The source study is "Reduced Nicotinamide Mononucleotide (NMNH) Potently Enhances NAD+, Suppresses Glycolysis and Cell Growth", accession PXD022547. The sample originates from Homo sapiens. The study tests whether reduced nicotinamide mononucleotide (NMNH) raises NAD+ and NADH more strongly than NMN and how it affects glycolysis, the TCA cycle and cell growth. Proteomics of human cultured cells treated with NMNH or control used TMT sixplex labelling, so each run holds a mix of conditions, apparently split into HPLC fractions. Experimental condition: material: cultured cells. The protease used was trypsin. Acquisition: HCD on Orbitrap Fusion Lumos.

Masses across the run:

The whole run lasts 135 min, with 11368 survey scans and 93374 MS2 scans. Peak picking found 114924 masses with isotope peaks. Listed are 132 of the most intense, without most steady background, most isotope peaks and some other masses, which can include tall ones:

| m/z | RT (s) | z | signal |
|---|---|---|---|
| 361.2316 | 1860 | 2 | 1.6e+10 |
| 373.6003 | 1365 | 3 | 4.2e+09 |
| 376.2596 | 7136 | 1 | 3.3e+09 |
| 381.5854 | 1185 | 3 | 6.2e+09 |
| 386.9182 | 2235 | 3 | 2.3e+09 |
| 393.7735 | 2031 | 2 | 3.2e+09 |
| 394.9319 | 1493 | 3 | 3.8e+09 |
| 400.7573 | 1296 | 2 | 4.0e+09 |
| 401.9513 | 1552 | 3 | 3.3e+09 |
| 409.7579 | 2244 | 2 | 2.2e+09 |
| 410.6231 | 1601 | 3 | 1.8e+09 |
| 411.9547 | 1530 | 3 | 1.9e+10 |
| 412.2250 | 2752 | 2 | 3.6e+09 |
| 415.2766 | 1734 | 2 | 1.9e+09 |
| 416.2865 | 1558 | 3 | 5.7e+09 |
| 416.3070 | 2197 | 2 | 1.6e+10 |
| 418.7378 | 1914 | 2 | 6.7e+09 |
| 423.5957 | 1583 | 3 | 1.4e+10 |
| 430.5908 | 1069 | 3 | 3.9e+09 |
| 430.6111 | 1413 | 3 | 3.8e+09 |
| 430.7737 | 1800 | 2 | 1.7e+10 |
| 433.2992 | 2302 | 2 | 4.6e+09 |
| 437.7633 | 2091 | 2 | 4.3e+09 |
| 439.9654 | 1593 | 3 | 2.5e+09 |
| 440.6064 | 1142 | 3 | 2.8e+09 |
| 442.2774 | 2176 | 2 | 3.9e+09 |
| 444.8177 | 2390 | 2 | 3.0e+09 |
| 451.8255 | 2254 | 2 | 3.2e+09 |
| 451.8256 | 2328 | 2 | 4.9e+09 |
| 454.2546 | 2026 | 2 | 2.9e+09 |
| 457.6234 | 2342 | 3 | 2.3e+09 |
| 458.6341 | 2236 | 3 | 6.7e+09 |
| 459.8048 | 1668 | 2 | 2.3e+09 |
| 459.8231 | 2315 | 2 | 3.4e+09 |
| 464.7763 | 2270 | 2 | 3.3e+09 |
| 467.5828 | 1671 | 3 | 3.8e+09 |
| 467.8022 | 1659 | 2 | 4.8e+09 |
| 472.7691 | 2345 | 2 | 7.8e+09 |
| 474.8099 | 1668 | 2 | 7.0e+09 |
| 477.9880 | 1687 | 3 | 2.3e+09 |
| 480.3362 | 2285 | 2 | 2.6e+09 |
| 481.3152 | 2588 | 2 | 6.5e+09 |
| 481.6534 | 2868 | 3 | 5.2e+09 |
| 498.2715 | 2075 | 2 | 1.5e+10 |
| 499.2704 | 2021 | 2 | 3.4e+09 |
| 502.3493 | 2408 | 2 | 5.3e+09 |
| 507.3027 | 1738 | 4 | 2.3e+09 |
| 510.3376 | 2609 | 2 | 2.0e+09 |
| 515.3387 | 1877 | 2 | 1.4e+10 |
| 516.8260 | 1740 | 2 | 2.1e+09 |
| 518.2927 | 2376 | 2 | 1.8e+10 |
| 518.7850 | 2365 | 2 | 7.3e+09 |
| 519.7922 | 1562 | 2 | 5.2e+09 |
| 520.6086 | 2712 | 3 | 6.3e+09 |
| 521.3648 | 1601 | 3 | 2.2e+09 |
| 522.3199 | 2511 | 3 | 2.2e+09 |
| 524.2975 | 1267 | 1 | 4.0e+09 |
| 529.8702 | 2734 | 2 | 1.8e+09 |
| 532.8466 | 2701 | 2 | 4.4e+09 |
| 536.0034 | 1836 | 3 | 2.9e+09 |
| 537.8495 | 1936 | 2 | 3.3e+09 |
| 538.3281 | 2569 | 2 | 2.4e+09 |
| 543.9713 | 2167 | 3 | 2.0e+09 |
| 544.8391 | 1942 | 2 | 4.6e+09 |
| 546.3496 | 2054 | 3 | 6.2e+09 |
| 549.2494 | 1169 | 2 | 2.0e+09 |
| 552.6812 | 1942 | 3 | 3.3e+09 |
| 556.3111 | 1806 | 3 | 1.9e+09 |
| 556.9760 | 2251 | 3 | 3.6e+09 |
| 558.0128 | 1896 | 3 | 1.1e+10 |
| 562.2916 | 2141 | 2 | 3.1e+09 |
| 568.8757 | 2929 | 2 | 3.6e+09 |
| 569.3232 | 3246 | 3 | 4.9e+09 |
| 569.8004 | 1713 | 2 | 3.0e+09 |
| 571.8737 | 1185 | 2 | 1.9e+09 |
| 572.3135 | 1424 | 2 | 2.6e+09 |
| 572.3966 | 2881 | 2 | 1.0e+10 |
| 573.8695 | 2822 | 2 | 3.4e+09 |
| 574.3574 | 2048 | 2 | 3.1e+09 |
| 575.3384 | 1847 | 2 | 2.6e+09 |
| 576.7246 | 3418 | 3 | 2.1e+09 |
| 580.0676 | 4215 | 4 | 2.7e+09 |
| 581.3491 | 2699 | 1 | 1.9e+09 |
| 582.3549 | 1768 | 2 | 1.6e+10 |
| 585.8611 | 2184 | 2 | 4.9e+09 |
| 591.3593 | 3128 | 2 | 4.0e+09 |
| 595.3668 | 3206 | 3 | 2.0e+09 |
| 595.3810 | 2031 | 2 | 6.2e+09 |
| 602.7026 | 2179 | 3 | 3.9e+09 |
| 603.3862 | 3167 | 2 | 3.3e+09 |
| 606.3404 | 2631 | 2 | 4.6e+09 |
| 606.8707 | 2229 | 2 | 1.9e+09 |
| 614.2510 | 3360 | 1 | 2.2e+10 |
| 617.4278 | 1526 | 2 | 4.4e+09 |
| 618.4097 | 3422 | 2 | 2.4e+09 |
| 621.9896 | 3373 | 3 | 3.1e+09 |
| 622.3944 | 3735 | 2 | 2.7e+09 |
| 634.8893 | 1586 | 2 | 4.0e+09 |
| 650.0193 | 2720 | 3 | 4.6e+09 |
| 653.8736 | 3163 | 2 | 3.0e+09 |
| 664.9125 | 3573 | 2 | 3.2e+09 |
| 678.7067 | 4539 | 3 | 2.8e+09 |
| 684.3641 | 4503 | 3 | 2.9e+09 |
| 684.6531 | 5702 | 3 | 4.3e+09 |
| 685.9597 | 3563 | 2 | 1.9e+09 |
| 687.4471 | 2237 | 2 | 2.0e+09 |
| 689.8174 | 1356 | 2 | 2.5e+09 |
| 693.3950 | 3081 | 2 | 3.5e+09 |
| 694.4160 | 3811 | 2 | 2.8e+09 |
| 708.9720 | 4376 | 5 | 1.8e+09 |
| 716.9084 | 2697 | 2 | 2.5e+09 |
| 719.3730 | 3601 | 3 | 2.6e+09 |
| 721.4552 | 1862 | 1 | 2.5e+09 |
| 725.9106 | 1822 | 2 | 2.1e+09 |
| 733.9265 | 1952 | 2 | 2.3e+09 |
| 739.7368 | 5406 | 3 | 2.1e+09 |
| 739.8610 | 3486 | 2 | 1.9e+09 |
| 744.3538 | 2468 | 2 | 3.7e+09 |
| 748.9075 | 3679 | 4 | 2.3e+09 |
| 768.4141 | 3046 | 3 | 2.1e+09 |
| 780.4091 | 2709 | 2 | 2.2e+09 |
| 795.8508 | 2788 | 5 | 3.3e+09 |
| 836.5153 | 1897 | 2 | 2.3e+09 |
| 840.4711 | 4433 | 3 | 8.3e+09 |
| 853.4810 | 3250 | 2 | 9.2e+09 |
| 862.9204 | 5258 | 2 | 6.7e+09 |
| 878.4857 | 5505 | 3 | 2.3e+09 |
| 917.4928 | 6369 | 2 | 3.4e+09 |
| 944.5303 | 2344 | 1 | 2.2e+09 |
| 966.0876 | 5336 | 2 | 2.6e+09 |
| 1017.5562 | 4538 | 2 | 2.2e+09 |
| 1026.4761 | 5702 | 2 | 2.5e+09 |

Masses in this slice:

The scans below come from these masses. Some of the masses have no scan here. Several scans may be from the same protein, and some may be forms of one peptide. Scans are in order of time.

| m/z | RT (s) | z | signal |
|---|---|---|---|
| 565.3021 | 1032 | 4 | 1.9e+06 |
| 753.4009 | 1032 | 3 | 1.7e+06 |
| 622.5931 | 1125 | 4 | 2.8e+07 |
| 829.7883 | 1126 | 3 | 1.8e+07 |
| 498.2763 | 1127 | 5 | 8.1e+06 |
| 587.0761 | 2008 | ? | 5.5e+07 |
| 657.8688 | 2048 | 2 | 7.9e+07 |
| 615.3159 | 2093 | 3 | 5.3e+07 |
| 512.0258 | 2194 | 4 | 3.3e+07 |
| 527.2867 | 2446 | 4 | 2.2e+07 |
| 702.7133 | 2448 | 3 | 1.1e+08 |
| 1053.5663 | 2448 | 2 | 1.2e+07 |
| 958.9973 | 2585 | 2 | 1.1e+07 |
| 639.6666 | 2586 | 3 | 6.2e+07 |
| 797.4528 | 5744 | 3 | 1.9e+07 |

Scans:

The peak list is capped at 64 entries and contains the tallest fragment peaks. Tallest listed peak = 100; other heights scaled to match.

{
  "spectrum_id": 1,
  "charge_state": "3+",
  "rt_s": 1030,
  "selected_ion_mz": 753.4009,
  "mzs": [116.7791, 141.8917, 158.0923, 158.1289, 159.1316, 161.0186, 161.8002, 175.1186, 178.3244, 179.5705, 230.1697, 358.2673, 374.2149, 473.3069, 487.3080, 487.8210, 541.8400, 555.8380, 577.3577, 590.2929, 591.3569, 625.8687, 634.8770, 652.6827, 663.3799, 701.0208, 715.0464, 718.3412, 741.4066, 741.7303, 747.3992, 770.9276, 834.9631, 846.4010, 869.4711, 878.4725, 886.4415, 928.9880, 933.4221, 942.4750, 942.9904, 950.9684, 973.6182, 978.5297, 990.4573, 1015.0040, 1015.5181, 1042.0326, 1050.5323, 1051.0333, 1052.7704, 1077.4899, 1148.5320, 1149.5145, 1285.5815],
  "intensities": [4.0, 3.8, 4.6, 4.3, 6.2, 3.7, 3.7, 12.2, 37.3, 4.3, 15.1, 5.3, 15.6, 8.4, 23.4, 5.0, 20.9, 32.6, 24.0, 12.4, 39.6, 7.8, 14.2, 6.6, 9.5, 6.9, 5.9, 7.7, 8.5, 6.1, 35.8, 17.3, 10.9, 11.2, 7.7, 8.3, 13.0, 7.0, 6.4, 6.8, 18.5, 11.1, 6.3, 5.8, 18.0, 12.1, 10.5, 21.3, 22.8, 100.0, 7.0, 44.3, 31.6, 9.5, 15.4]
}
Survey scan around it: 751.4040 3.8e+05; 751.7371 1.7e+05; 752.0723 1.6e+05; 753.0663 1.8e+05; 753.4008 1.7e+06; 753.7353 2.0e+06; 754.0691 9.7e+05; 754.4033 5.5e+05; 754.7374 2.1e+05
Peak labels: 175.1186: y1; 374.2149: y4; 590.2929: y6; 718.3412: y7; 846.4010: y9; 933.4221: y10; 990.4573: y11; 1077.4899: y12; 1148.5320: y13; 1285.5815: y14; 886.4415: y16(2+); 950.9684: y17(2+); 358.2673: b1; 487.3080: b2; 973.6182: b4; 555.8380: b5(2+); 591.3569: b6(2+); 634.8770: b7(2+); 663.3799: b8(2+); 770.9276: b11(2+); 834.9631: b12(2+); 878.4725: b13(2+); 942.9904: b14(2+); 978.5297: b15(2+); 158.0923: y1-NH3; 625.8687: b7-H2O(2+); 869.4711: b13-H2O(2+); 747.3992: parent-H2O(3+); 230.1697: intact tag
Peptide call: (tmt)-KEK(tmt)EHASGSGAQSEAAGR
Confidence: high
Competing matches: K(tmt)EK(tmt)EHASGSGAQSEAAGR (very low)
These differ only in where the modification sits.

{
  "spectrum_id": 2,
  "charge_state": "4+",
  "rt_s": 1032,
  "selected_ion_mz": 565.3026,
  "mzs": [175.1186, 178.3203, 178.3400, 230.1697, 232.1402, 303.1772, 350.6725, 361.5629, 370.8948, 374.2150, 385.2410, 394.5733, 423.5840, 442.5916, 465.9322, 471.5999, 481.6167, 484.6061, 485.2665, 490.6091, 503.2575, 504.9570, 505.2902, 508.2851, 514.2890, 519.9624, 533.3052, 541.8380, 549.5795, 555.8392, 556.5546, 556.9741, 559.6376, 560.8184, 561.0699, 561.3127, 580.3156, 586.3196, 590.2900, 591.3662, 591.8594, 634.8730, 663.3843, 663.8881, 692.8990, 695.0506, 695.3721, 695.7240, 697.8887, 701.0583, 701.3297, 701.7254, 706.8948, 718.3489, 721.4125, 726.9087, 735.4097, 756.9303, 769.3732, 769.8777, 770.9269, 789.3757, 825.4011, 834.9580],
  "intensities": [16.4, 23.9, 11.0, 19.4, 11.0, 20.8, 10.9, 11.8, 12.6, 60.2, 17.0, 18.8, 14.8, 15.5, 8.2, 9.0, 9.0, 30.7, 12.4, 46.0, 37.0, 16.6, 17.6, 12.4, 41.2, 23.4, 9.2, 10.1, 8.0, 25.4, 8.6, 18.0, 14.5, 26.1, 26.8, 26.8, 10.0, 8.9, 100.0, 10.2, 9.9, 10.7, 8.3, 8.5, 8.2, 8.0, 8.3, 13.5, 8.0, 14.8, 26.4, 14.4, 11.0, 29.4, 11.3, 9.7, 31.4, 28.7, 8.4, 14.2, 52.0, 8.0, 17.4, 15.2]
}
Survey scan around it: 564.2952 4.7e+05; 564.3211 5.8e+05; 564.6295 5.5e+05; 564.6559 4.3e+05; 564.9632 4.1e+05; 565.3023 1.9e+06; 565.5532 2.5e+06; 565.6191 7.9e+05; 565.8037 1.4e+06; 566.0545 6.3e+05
Same neutral mass as scan 1, in a different charge state and at about the same time. A modification may sit on another residue here, which would move the fragments between the two sites. Shared peaks include scan 1's b7(2+), b8(2+), b11(2+), b12(2+), y1, y4, y6 and y7.
Peak labels: 175.1186: y1; 232.1402: y2; 303.1772: y3; 374.2150: y4; 503.2575: y5; 590.2900: y6; 718.3489: y7; 555.8392: b5(2+); 370.8948: b5(3+); 394.5733: b6(3+); 634.8730: b7(2+); 423.5840: b7(3+); 663.3843: b8(2+); 442.5916: b8(3+); 706.8948: b9(2+); 471.5999: b9(3+); 735.4097: b10(2+); 490.6091: b10(3+); 770.9269: b11(2+); 514.2890: b11(3+); 834.9580: b12(2+); 556.9741: b12(3+); 695.3721: b17(3+); 701.3297: y7-NH3; 350.6725: y7-H2O(2+); 697.8887: b9-H2O(2+); 230.1697: intact tag; 663.8881: b8(2+) M+1
Peptide call: K(tmt)EK(tmt)EHASGSGAQSEAAGR
Confidence: high
Competing matches: (tmt)-KEK(tmt)EHASGSGAQSEAAGR (very low)
These differ only in where the modification sits.

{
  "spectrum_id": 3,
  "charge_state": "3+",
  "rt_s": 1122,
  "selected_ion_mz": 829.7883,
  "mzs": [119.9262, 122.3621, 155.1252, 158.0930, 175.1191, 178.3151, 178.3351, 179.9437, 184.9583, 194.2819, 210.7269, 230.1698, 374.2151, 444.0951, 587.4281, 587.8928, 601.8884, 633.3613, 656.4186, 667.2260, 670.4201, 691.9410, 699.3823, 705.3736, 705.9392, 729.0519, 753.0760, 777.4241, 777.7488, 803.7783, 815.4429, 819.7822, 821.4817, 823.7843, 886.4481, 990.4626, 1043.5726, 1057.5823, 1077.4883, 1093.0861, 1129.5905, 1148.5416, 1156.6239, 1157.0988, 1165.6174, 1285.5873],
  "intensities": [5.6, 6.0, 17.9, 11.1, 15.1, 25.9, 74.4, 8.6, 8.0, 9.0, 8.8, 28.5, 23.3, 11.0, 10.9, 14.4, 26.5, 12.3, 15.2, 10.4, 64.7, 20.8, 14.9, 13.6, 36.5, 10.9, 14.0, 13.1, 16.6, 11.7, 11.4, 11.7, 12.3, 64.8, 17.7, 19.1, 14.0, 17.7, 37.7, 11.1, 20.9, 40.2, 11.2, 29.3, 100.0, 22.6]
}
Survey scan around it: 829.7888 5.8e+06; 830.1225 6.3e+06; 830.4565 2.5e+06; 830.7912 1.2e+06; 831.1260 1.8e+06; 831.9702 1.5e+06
Against scan 2, the neutral mass is about 229.16 Da heavier. Recurring here: scan 2's y1 and y4. Moved by the same mass, divided by the ion's charge: scan 2's b5(2+) to 670.4201, b9(2+) to 821.4817.
Peak labels: 175.1191: y1; 374.2151: y4; 990.4626: y11; 1077.4883: y12; 1148.5416: y13; 1285.5873: y14; 886.4481: y16(2+); 587.4281: b1; 601.8884: b4(2+); 670.4201: b5(2+); 705.9392: b6(2+); 821.4817: b9(2+); 1057.5823: b14(2+); 1093.0861: b15(2+); 158.0930: y1-NH3; 823.7843: parent-H2O(3+); 230.1698: intact tag
Peptide call: (tmt)-K(tmt)EK(tmt)EHASGSGAQSEAAGR
Confidence: very high

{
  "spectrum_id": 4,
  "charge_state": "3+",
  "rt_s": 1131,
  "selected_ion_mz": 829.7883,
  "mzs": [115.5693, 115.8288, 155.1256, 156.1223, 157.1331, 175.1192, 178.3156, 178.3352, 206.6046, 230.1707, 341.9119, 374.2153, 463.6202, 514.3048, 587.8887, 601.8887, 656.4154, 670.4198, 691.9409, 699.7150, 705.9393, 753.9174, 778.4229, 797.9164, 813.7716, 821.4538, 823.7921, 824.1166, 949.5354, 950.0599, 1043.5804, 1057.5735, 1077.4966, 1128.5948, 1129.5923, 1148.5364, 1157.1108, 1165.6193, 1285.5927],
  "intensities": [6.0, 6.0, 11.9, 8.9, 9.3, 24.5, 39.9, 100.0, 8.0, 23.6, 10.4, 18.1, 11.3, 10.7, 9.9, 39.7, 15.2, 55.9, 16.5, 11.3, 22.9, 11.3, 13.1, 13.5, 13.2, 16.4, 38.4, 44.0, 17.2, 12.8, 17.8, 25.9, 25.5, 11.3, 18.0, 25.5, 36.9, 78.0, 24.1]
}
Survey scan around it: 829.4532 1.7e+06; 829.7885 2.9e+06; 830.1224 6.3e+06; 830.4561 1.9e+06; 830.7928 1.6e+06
Same precursor as scan 3 and at about the same time. Recurring here: scan 3's b5(2+), b6(2+), b14(2+), y1, y4, y12, y13 and y14.
Peak labels: 175.1192: y1; 374.2153: y4; 1077.4966: y12; 1148.5364: y13; 1285.5927: y14; 601.8887: b4(2+); 670.4198: b5(2+); 705.9393: b6(2+); 949.5354: b12(2+); 1057.5735: b14(2+); 1157.1108: b17(2+); 823.7921: parent-H2O(3+); 824.1166: parent-NH3(3+); 230.1707: intact tag
Peptide call: (tmt)-K(tmt)EK(tmt)EHASGSGAQSEAAGR
Confidence: high

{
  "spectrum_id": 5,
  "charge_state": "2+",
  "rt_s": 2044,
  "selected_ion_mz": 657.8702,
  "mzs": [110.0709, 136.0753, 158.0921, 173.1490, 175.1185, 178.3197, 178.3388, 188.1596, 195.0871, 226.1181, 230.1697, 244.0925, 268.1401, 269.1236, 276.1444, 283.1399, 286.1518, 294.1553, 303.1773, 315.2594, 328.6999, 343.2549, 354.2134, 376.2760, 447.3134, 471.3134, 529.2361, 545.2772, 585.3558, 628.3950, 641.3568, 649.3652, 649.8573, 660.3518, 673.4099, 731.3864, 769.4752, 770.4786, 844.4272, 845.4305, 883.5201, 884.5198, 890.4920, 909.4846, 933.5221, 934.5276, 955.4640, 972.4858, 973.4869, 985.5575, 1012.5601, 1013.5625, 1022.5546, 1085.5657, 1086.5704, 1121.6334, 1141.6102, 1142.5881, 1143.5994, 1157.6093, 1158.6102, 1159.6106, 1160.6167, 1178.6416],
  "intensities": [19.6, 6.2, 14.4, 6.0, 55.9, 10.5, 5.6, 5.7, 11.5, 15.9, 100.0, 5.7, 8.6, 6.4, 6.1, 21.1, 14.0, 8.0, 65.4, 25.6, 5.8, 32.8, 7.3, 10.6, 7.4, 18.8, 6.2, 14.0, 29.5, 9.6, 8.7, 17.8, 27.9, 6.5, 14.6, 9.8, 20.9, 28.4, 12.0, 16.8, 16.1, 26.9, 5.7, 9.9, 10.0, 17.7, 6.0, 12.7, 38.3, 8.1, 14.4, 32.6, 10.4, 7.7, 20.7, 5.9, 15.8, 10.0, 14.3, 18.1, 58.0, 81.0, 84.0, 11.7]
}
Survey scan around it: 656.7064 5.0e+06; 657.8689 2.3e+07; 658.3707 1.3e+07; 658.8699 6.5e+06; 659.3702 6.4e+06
Peak labels: 175.1185: y1; 303.1773: y2; 844.4272: y7; 972.4858: y8; 343.2549: b1; 471.3134: b2; 585.3558: b3; 769.4752: b5; 883.5201: b6; 1012.5601: b7; 158.0921: y1-NH3; 286.1518: y2-NH3; 529.2361: y4-NH3; 955.4640: y8-NH3; 315.2594: a1; 230.1697: intact tag
Peptide call: (tmt)-LQNALNEQR
Confidence: very high

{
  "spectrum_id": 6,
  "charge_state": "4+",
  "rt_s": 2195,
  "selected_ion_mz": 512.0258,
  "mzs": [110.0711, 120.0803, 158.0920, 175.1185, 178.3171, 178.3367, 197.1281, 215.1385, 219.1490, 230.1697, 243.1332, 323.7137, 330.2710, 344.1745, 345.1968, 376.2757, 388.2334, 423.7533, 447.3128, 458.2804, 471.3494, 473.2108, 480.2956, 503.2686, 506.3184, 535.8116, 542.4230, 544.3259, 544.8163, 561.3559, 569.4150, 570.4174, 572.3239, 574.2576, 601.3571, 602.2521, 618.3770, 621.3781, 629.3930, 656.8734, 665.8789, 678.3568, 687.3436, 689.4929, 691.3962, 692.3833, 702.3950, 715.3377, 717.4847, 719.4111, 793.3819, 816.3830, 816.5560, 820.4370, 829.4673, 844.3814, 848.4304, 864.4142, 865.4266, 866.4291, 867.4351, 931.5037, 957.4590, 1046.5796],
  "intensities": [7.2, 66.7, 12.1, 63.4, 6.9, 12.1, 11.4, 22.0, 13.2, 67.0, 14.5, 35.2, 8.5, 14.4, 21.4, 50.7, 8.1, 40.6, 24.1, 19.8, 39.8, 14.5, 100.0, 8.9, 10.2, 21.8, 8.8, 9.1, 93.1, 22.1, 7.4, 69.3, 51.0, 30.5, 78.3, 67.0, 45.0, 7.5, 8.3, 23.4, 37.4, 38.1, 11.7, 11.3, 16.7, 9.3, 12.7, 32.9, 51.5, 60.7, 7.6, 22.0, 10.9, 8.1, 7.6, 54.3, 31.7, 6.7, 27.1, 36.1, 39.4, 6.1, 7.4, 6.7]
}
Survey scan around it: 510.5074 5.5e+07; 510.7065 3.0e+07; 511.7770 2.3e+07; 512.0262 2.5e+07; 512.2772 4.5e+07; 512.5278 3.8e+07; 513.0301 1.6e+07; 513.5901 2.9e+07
Peak labels: 376.2757: y1; 323.7137: y3(2+); 388.2334: y4(2+); 423.7533: y5(2+); 480.2956: y6(2+); 544.8163: y7(2+); 601.3571: y8(2+); 665.8789: y9(2+); 473.2108: b4; 602.2521: b5; 715.3377: b6; 844.3814: b7; 957.4590: b8; 629.3930: y3-NH3; 829.4673: y5-NH3; 535.8116: y7-H2O(2+); 656.8734: y9-H2O(2+); 574.2576: a5; 687.3436: a6; 816.3830: a7; 230.1697: intact tag
Peptide call: SNRDELELELAENRK(tmt)
Confidence: very high

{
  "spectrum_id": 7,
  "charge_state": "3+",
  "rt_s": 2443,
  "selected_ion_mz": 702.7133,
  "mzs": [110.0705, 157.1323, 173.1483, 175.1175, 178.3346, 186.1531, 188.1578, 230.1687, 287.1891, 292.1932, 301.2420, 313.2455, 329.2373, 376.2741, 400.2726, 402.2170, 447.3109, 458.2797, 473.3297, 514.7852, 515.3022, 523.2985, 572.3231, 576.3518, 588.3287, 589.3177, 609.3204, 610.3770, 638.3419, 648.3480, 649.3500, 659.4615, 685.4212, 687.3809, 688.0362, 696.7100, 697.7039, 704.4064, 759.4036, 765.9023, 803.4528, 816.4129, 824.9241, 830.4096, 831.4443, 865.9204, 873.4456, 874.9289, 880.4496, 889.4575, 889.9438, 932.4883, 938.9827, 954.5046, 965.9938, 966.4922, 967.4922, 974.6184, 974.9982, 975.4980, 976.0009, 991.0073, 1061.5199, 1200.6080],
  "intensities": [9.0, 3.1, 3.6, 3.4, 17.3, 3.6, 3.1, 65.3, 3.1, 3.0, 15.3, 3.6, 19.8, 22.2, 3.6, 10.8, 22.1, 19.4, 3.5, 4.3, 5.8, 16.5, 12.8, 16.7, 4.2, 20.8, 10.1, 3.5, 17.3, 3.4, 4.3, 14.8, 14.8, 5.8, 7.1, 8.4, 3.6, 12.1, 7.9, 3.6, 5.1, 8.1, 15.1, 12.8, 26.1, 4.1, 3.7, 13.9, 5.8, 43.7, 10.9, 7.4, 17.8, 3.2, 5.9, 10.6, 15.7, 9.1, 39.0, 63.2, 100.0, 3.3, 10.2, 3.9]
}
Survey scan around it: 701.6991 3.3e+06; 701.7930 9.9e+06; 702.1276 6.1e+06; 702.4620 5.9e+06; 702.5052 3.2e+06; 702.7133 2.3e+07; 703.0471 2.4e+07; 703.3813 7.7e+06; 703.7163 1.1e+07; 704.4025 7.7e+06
Peak labels: 376.2741: y1; 447.3109: y2; 576.3518: y3; 704.4064: y4; 523.2985: y7(2+); 638.3419: y9(2+); 759.4036: y11(2+); 824.9241: y12(2+); 329.2373: b1; 458.2797: b2; 589.3177: b3; 831.4443: b5; 932.4883: b6; 609.3204: b8(2+); 830.4096: b12(2+); 865.9204: b13(2+); 687.3809: y4-NH3; 514.7852: y7-NH3(2+); 816.4129: y12-NH3(2+); 880.4496: y13-H2O(2+); 1200.6080: b8-NH3; 301.2420: a1; 803.4528: a5; 696.7100: parent-H2O(3+); 230.1687: intact tag
Peptide call: (tmt)-VEMLETERGQQEAK(tmt)
Confidence: very high

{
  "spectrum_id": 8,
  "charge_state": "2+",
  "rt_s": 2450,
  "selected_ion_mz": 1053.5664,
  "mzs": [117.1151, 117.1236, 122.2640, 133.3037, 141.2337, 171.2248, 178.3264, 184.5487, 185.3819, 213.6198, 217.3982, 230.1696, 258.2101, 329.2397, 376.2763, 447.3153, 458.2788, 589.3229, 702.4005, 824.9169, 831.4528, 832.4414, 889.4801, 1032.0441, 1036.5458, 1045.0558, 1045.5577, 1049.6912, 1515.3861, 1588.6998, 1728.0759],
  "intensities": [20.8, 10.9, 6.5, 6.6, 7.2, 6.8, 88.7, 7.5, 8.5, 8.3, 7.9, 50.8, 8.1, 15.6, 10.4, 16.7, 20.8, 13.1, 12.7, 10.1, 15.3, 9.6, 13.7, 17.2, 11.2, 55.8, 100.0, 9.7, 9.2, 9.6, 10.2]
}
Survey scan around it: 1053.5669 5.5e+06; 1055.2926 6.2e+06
Same neutral mass as scan 7, in a different charge state and at about the same time. Recurring here: scan 7's b1, b2, b3, b5, y1, y2 and y12(2+).
Peak labels: 376.2763: y1; 447.3153: y2; 889.4801: y6; 824.9169: y12(2+); 329.2397: b1; 458.2788: b2; 589.3229: b3; 702.4005: b4; 831.4528: b5; 1045.0558: parent-NH3(2+); 230.1696: intact tag; 1045.5577: parent-NH3(2+) M+1
Peptide call: (tmt)-VEMLETERGQQEAK(tmt)
Confidence: very high

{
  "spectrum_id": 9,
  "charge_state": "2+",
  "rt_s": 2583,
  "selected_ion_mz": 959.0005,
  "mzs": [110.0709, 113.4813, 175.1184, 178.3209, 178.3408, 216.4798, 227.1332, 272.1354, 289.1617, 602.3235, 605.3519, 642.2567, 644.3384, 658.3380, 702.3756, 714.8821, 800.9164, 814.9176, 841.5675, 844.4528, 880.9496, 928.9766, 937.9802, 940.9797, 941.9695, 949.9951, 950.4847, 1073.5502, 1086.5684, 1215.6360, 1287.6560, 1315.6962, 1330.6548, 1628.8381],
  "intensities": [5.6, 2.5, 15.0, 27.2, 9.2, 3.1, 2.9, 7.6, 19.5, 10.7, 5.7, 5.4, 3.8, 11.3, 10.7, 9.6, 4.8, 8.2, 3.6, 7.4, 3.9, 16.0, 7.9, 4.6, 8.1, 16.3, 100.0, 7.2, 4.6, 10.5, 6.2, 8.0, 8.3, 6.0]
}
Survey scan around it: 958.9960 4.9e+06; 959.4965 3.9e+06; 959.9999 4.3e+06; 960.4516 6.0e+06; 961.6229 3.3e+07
Peak labels: 175.1184: y1; 289.1617: y2; 602.3235: y5; 844.4528: y7; 1086.5684: y9; 1215.6360: y10; 1330.6548: y11; 702.3756: b4; 1073.5502: b7; 658.3380: b9(2+); 714.8821: b10(2+); 1628.8381: b12; 814.9176: b12(2+); 272.1354: y2-NH3; 949.9951: parent-H2O(2+); 950.4847: parent-NH3(2+)
Peptide call: (tmt)-SNRDELELELAENR
Confidence: very high

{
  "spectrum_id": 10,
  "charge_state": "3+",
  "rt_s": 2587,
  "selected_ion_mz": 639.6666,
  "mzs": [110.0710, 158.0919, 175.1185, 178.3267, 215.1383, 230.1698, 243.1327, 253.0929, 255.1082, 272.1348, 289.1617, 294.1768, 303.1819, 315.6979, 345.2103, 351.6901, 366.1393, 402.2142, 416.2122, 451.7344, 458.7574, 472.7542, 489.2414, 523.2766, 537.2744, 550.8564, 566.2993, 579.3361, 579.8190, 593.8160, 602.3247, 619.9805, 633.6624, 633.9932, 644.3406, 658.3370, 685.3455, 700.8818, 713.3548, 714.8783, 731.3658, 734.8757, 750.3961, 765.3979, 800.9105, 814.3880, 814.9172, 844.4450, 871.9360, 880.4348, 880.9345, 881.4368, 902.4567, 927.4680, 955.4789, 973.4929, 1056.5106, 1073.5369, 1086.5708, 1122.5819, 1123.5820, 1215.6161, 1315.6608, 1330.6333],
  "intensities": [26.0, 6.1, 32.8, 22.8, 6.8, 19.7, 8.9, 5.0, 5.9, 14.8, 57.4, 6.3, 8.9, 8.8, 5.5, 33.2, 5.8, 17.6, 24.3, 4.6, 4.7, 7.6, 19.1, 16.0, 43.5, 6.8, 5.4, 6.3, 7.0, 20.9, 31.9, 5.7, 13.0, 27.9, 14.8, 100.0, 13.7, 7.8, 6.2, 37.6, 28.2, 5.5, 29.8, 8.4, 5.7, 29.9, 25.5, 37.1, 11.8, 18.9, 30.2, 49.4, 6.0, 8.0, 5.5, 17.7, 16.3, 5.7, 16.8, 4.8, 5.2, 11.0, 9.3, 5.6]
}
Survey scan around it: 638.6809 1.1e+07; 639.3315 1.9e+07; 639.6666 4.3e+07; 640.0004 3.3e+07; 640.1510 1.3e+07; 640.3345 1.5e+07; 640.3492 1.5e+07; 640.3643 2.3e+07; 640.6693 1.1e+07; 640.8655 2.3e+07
The same neutral mass as scan 9, in a different charge state and at about the same time. Shared peaks include that scan's b12(2+), y1, y2, y5, y7, y9, y10 and y11.
Peak labels: 175.1185: y1; 289.1617: y2; 489.2414: y4; 602.3247: y5; 731.3658: y6; 844.4450: y7; 973.4929: y8; 1086.5708: y9; 1215.6161: y10; 1330.6333: y11; 294.1768: b3(2+); 351.6901: b4(2+); 416.2122: b5(2+); 472.7542: b6(2+); 1073.5369: b7; 537.2744: b7(2+); 593.8160: b8(2+); 1315.6608: b9; 658.3370: b9(2+); 714.8783: b10(2+); 750.3961: b11(2+); 814.9172: b12(2+); 871.9360: b13(2+); 158.0919: y1-NH3; 272.1348: y2-NH3; 713.3548: y6-H2O; 955.4789: y8-H2O; 734.8757: y12-H2O(2+); 685.3455: b4-NH3; 814.3880: b5-NH3; 927.4680: b6-NH3; 1056.5106: b7-NH3; 633.6624: parent-H2O(3+); 633.9932: parent-NH3(3+); 215.1383: int EL-CO; 243.1327: int EL; 230.1698: intact tag
Peptide call: (tmt)-SNRDELELELAENR
Confidence: very high

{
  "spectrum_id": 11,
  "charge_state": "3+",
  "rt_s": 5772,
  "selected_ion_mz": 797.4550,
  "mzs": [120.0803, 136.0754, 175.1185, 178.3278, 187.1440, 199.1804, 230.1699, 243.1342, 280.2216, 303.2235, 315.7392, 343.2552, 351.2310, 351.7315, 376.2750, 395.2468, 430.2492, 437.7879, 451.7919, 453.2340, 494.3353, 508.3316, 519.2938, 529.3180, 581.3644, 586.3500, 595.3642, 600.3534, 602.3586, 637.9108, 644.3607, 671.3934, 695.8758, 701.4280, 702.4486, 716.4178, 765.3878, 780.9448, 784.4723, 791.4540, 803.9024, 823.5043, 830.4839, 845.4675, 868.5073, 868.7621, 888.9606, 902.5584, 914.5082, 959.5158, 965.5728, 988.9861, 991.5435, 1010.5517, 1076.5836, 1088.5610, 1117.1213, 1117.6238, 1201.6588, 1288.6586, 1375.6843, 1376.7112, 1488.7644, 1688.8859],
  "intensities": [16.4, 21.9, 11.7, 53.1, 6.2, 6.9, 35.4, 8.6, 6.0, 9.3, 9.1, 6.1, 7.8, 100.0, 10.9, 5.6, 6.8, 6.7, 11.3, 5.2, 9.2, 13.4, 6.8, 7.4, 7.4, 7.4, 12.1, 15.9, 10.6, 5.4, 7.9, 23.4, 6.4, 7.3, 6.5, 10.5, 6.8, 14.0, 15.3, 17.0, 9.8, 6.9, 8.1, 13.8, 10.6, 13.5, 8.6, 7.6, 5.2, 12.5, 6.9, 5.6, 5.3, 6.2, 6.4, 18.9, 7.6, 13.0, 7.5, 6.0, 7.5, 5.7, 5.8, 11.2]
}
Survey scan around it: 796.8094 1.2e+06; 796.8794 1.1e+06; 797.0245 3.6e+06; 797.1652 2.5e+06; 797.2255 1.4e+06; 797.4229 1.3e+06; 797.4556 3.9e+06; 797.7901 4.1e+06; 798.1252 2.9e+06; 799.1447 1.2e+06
Peak labels: 175.1185: y1; 602.3586: y5; 701.4280: y6; 830.4839: y7; 959.5158: y8; 1088.5610: y9; 1201.6588: y10; 1288.6586: y11; 1375.6843: y12; 1488.7644: y13; 1688.8859: y15; 702.4486: b2; 351.7315: b2(2+); 395.2468: b3(2+); 902.5584: b4; 451.7919: b4(2+); 508.3316: b5(2+); 595.3642: b7(2+); 716.4178: b9(2+); 780.9448: b10(2+); 845.4675: b11(2+); 586.3500: b7-H2O(2+); 791.4540: parent-H2O(3+); 243.1342: int LE; 230.1699: intact tag
Peptide call: (tmt)-K(tmt)N(deam)SLISSLEEEVSILNR
Confidence: very high

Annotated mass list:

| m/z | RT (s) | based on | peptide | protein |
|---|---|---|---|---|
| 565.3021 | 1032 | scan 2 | K(tmt)EK(tmt)EHASGSGAQSEAAGR (site uncertain) | NUMA1 |
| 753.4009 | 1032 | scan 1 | (tmt)-KEK(tmt)EHASGSGAQSEAAGR (site uncertain) | NUMA1 |
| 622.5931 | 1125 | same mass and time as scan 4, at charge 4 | (tmt)-K(tmt)EK(tmt)EHASGSGAQSEAAGR | NUMA1 |
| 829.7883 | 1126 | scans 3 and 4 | (tmt)-K(tmt)EK(tmt)EHASGSGAQSEAAGR | NUMA1 |
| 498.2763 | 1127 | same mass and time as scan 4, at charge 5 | (tmt)-K(tmt)EK(tmt)EHASGSGAQSEAAGR | NUMA1 |
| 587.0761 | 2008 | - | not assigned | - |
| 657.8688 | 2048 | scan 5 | (tmt)-LQNALNEQR | NUMA1 |
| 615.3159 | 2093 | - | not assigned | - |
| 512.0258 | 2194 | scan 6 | SNRDELELELAENRK(tmt) | NUMA1 |
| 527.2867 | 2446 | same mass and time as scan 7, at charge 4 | (tmt)-VEMLETERGQQEAK(tmt) | NUMA1 |
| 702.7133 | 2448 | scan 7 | (tmt)-VEMLETERGQQEAK(tmt) | NUMA1 |
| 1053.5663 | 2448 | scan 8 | (tmt)-VEMLETERGQQEAK(tmt) | NUMA1 |
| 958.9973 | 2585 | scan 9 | (tmt)-SNRDELELELAENR | NUMA1 |
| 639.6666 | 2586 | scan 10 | (tmt)-SNRDELELELAENR | NUMA1 |
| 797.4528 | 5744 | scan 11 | (tmt)-K(tmt)N(deam)SLISSLEEEVSILNR | NUMA1 |

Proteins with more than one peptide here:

- Scans 1, 2, 3, 4, 5, 6, 7, 8, 9, 10 and 11: 6 peptides of Nuclear mitotic apparatus protein 1 (NUMA1, Q14980). These scans cover residues 228-242, 436-449, 1034-1042, 1097-1114 and 1223-1239 of its 2115 residues.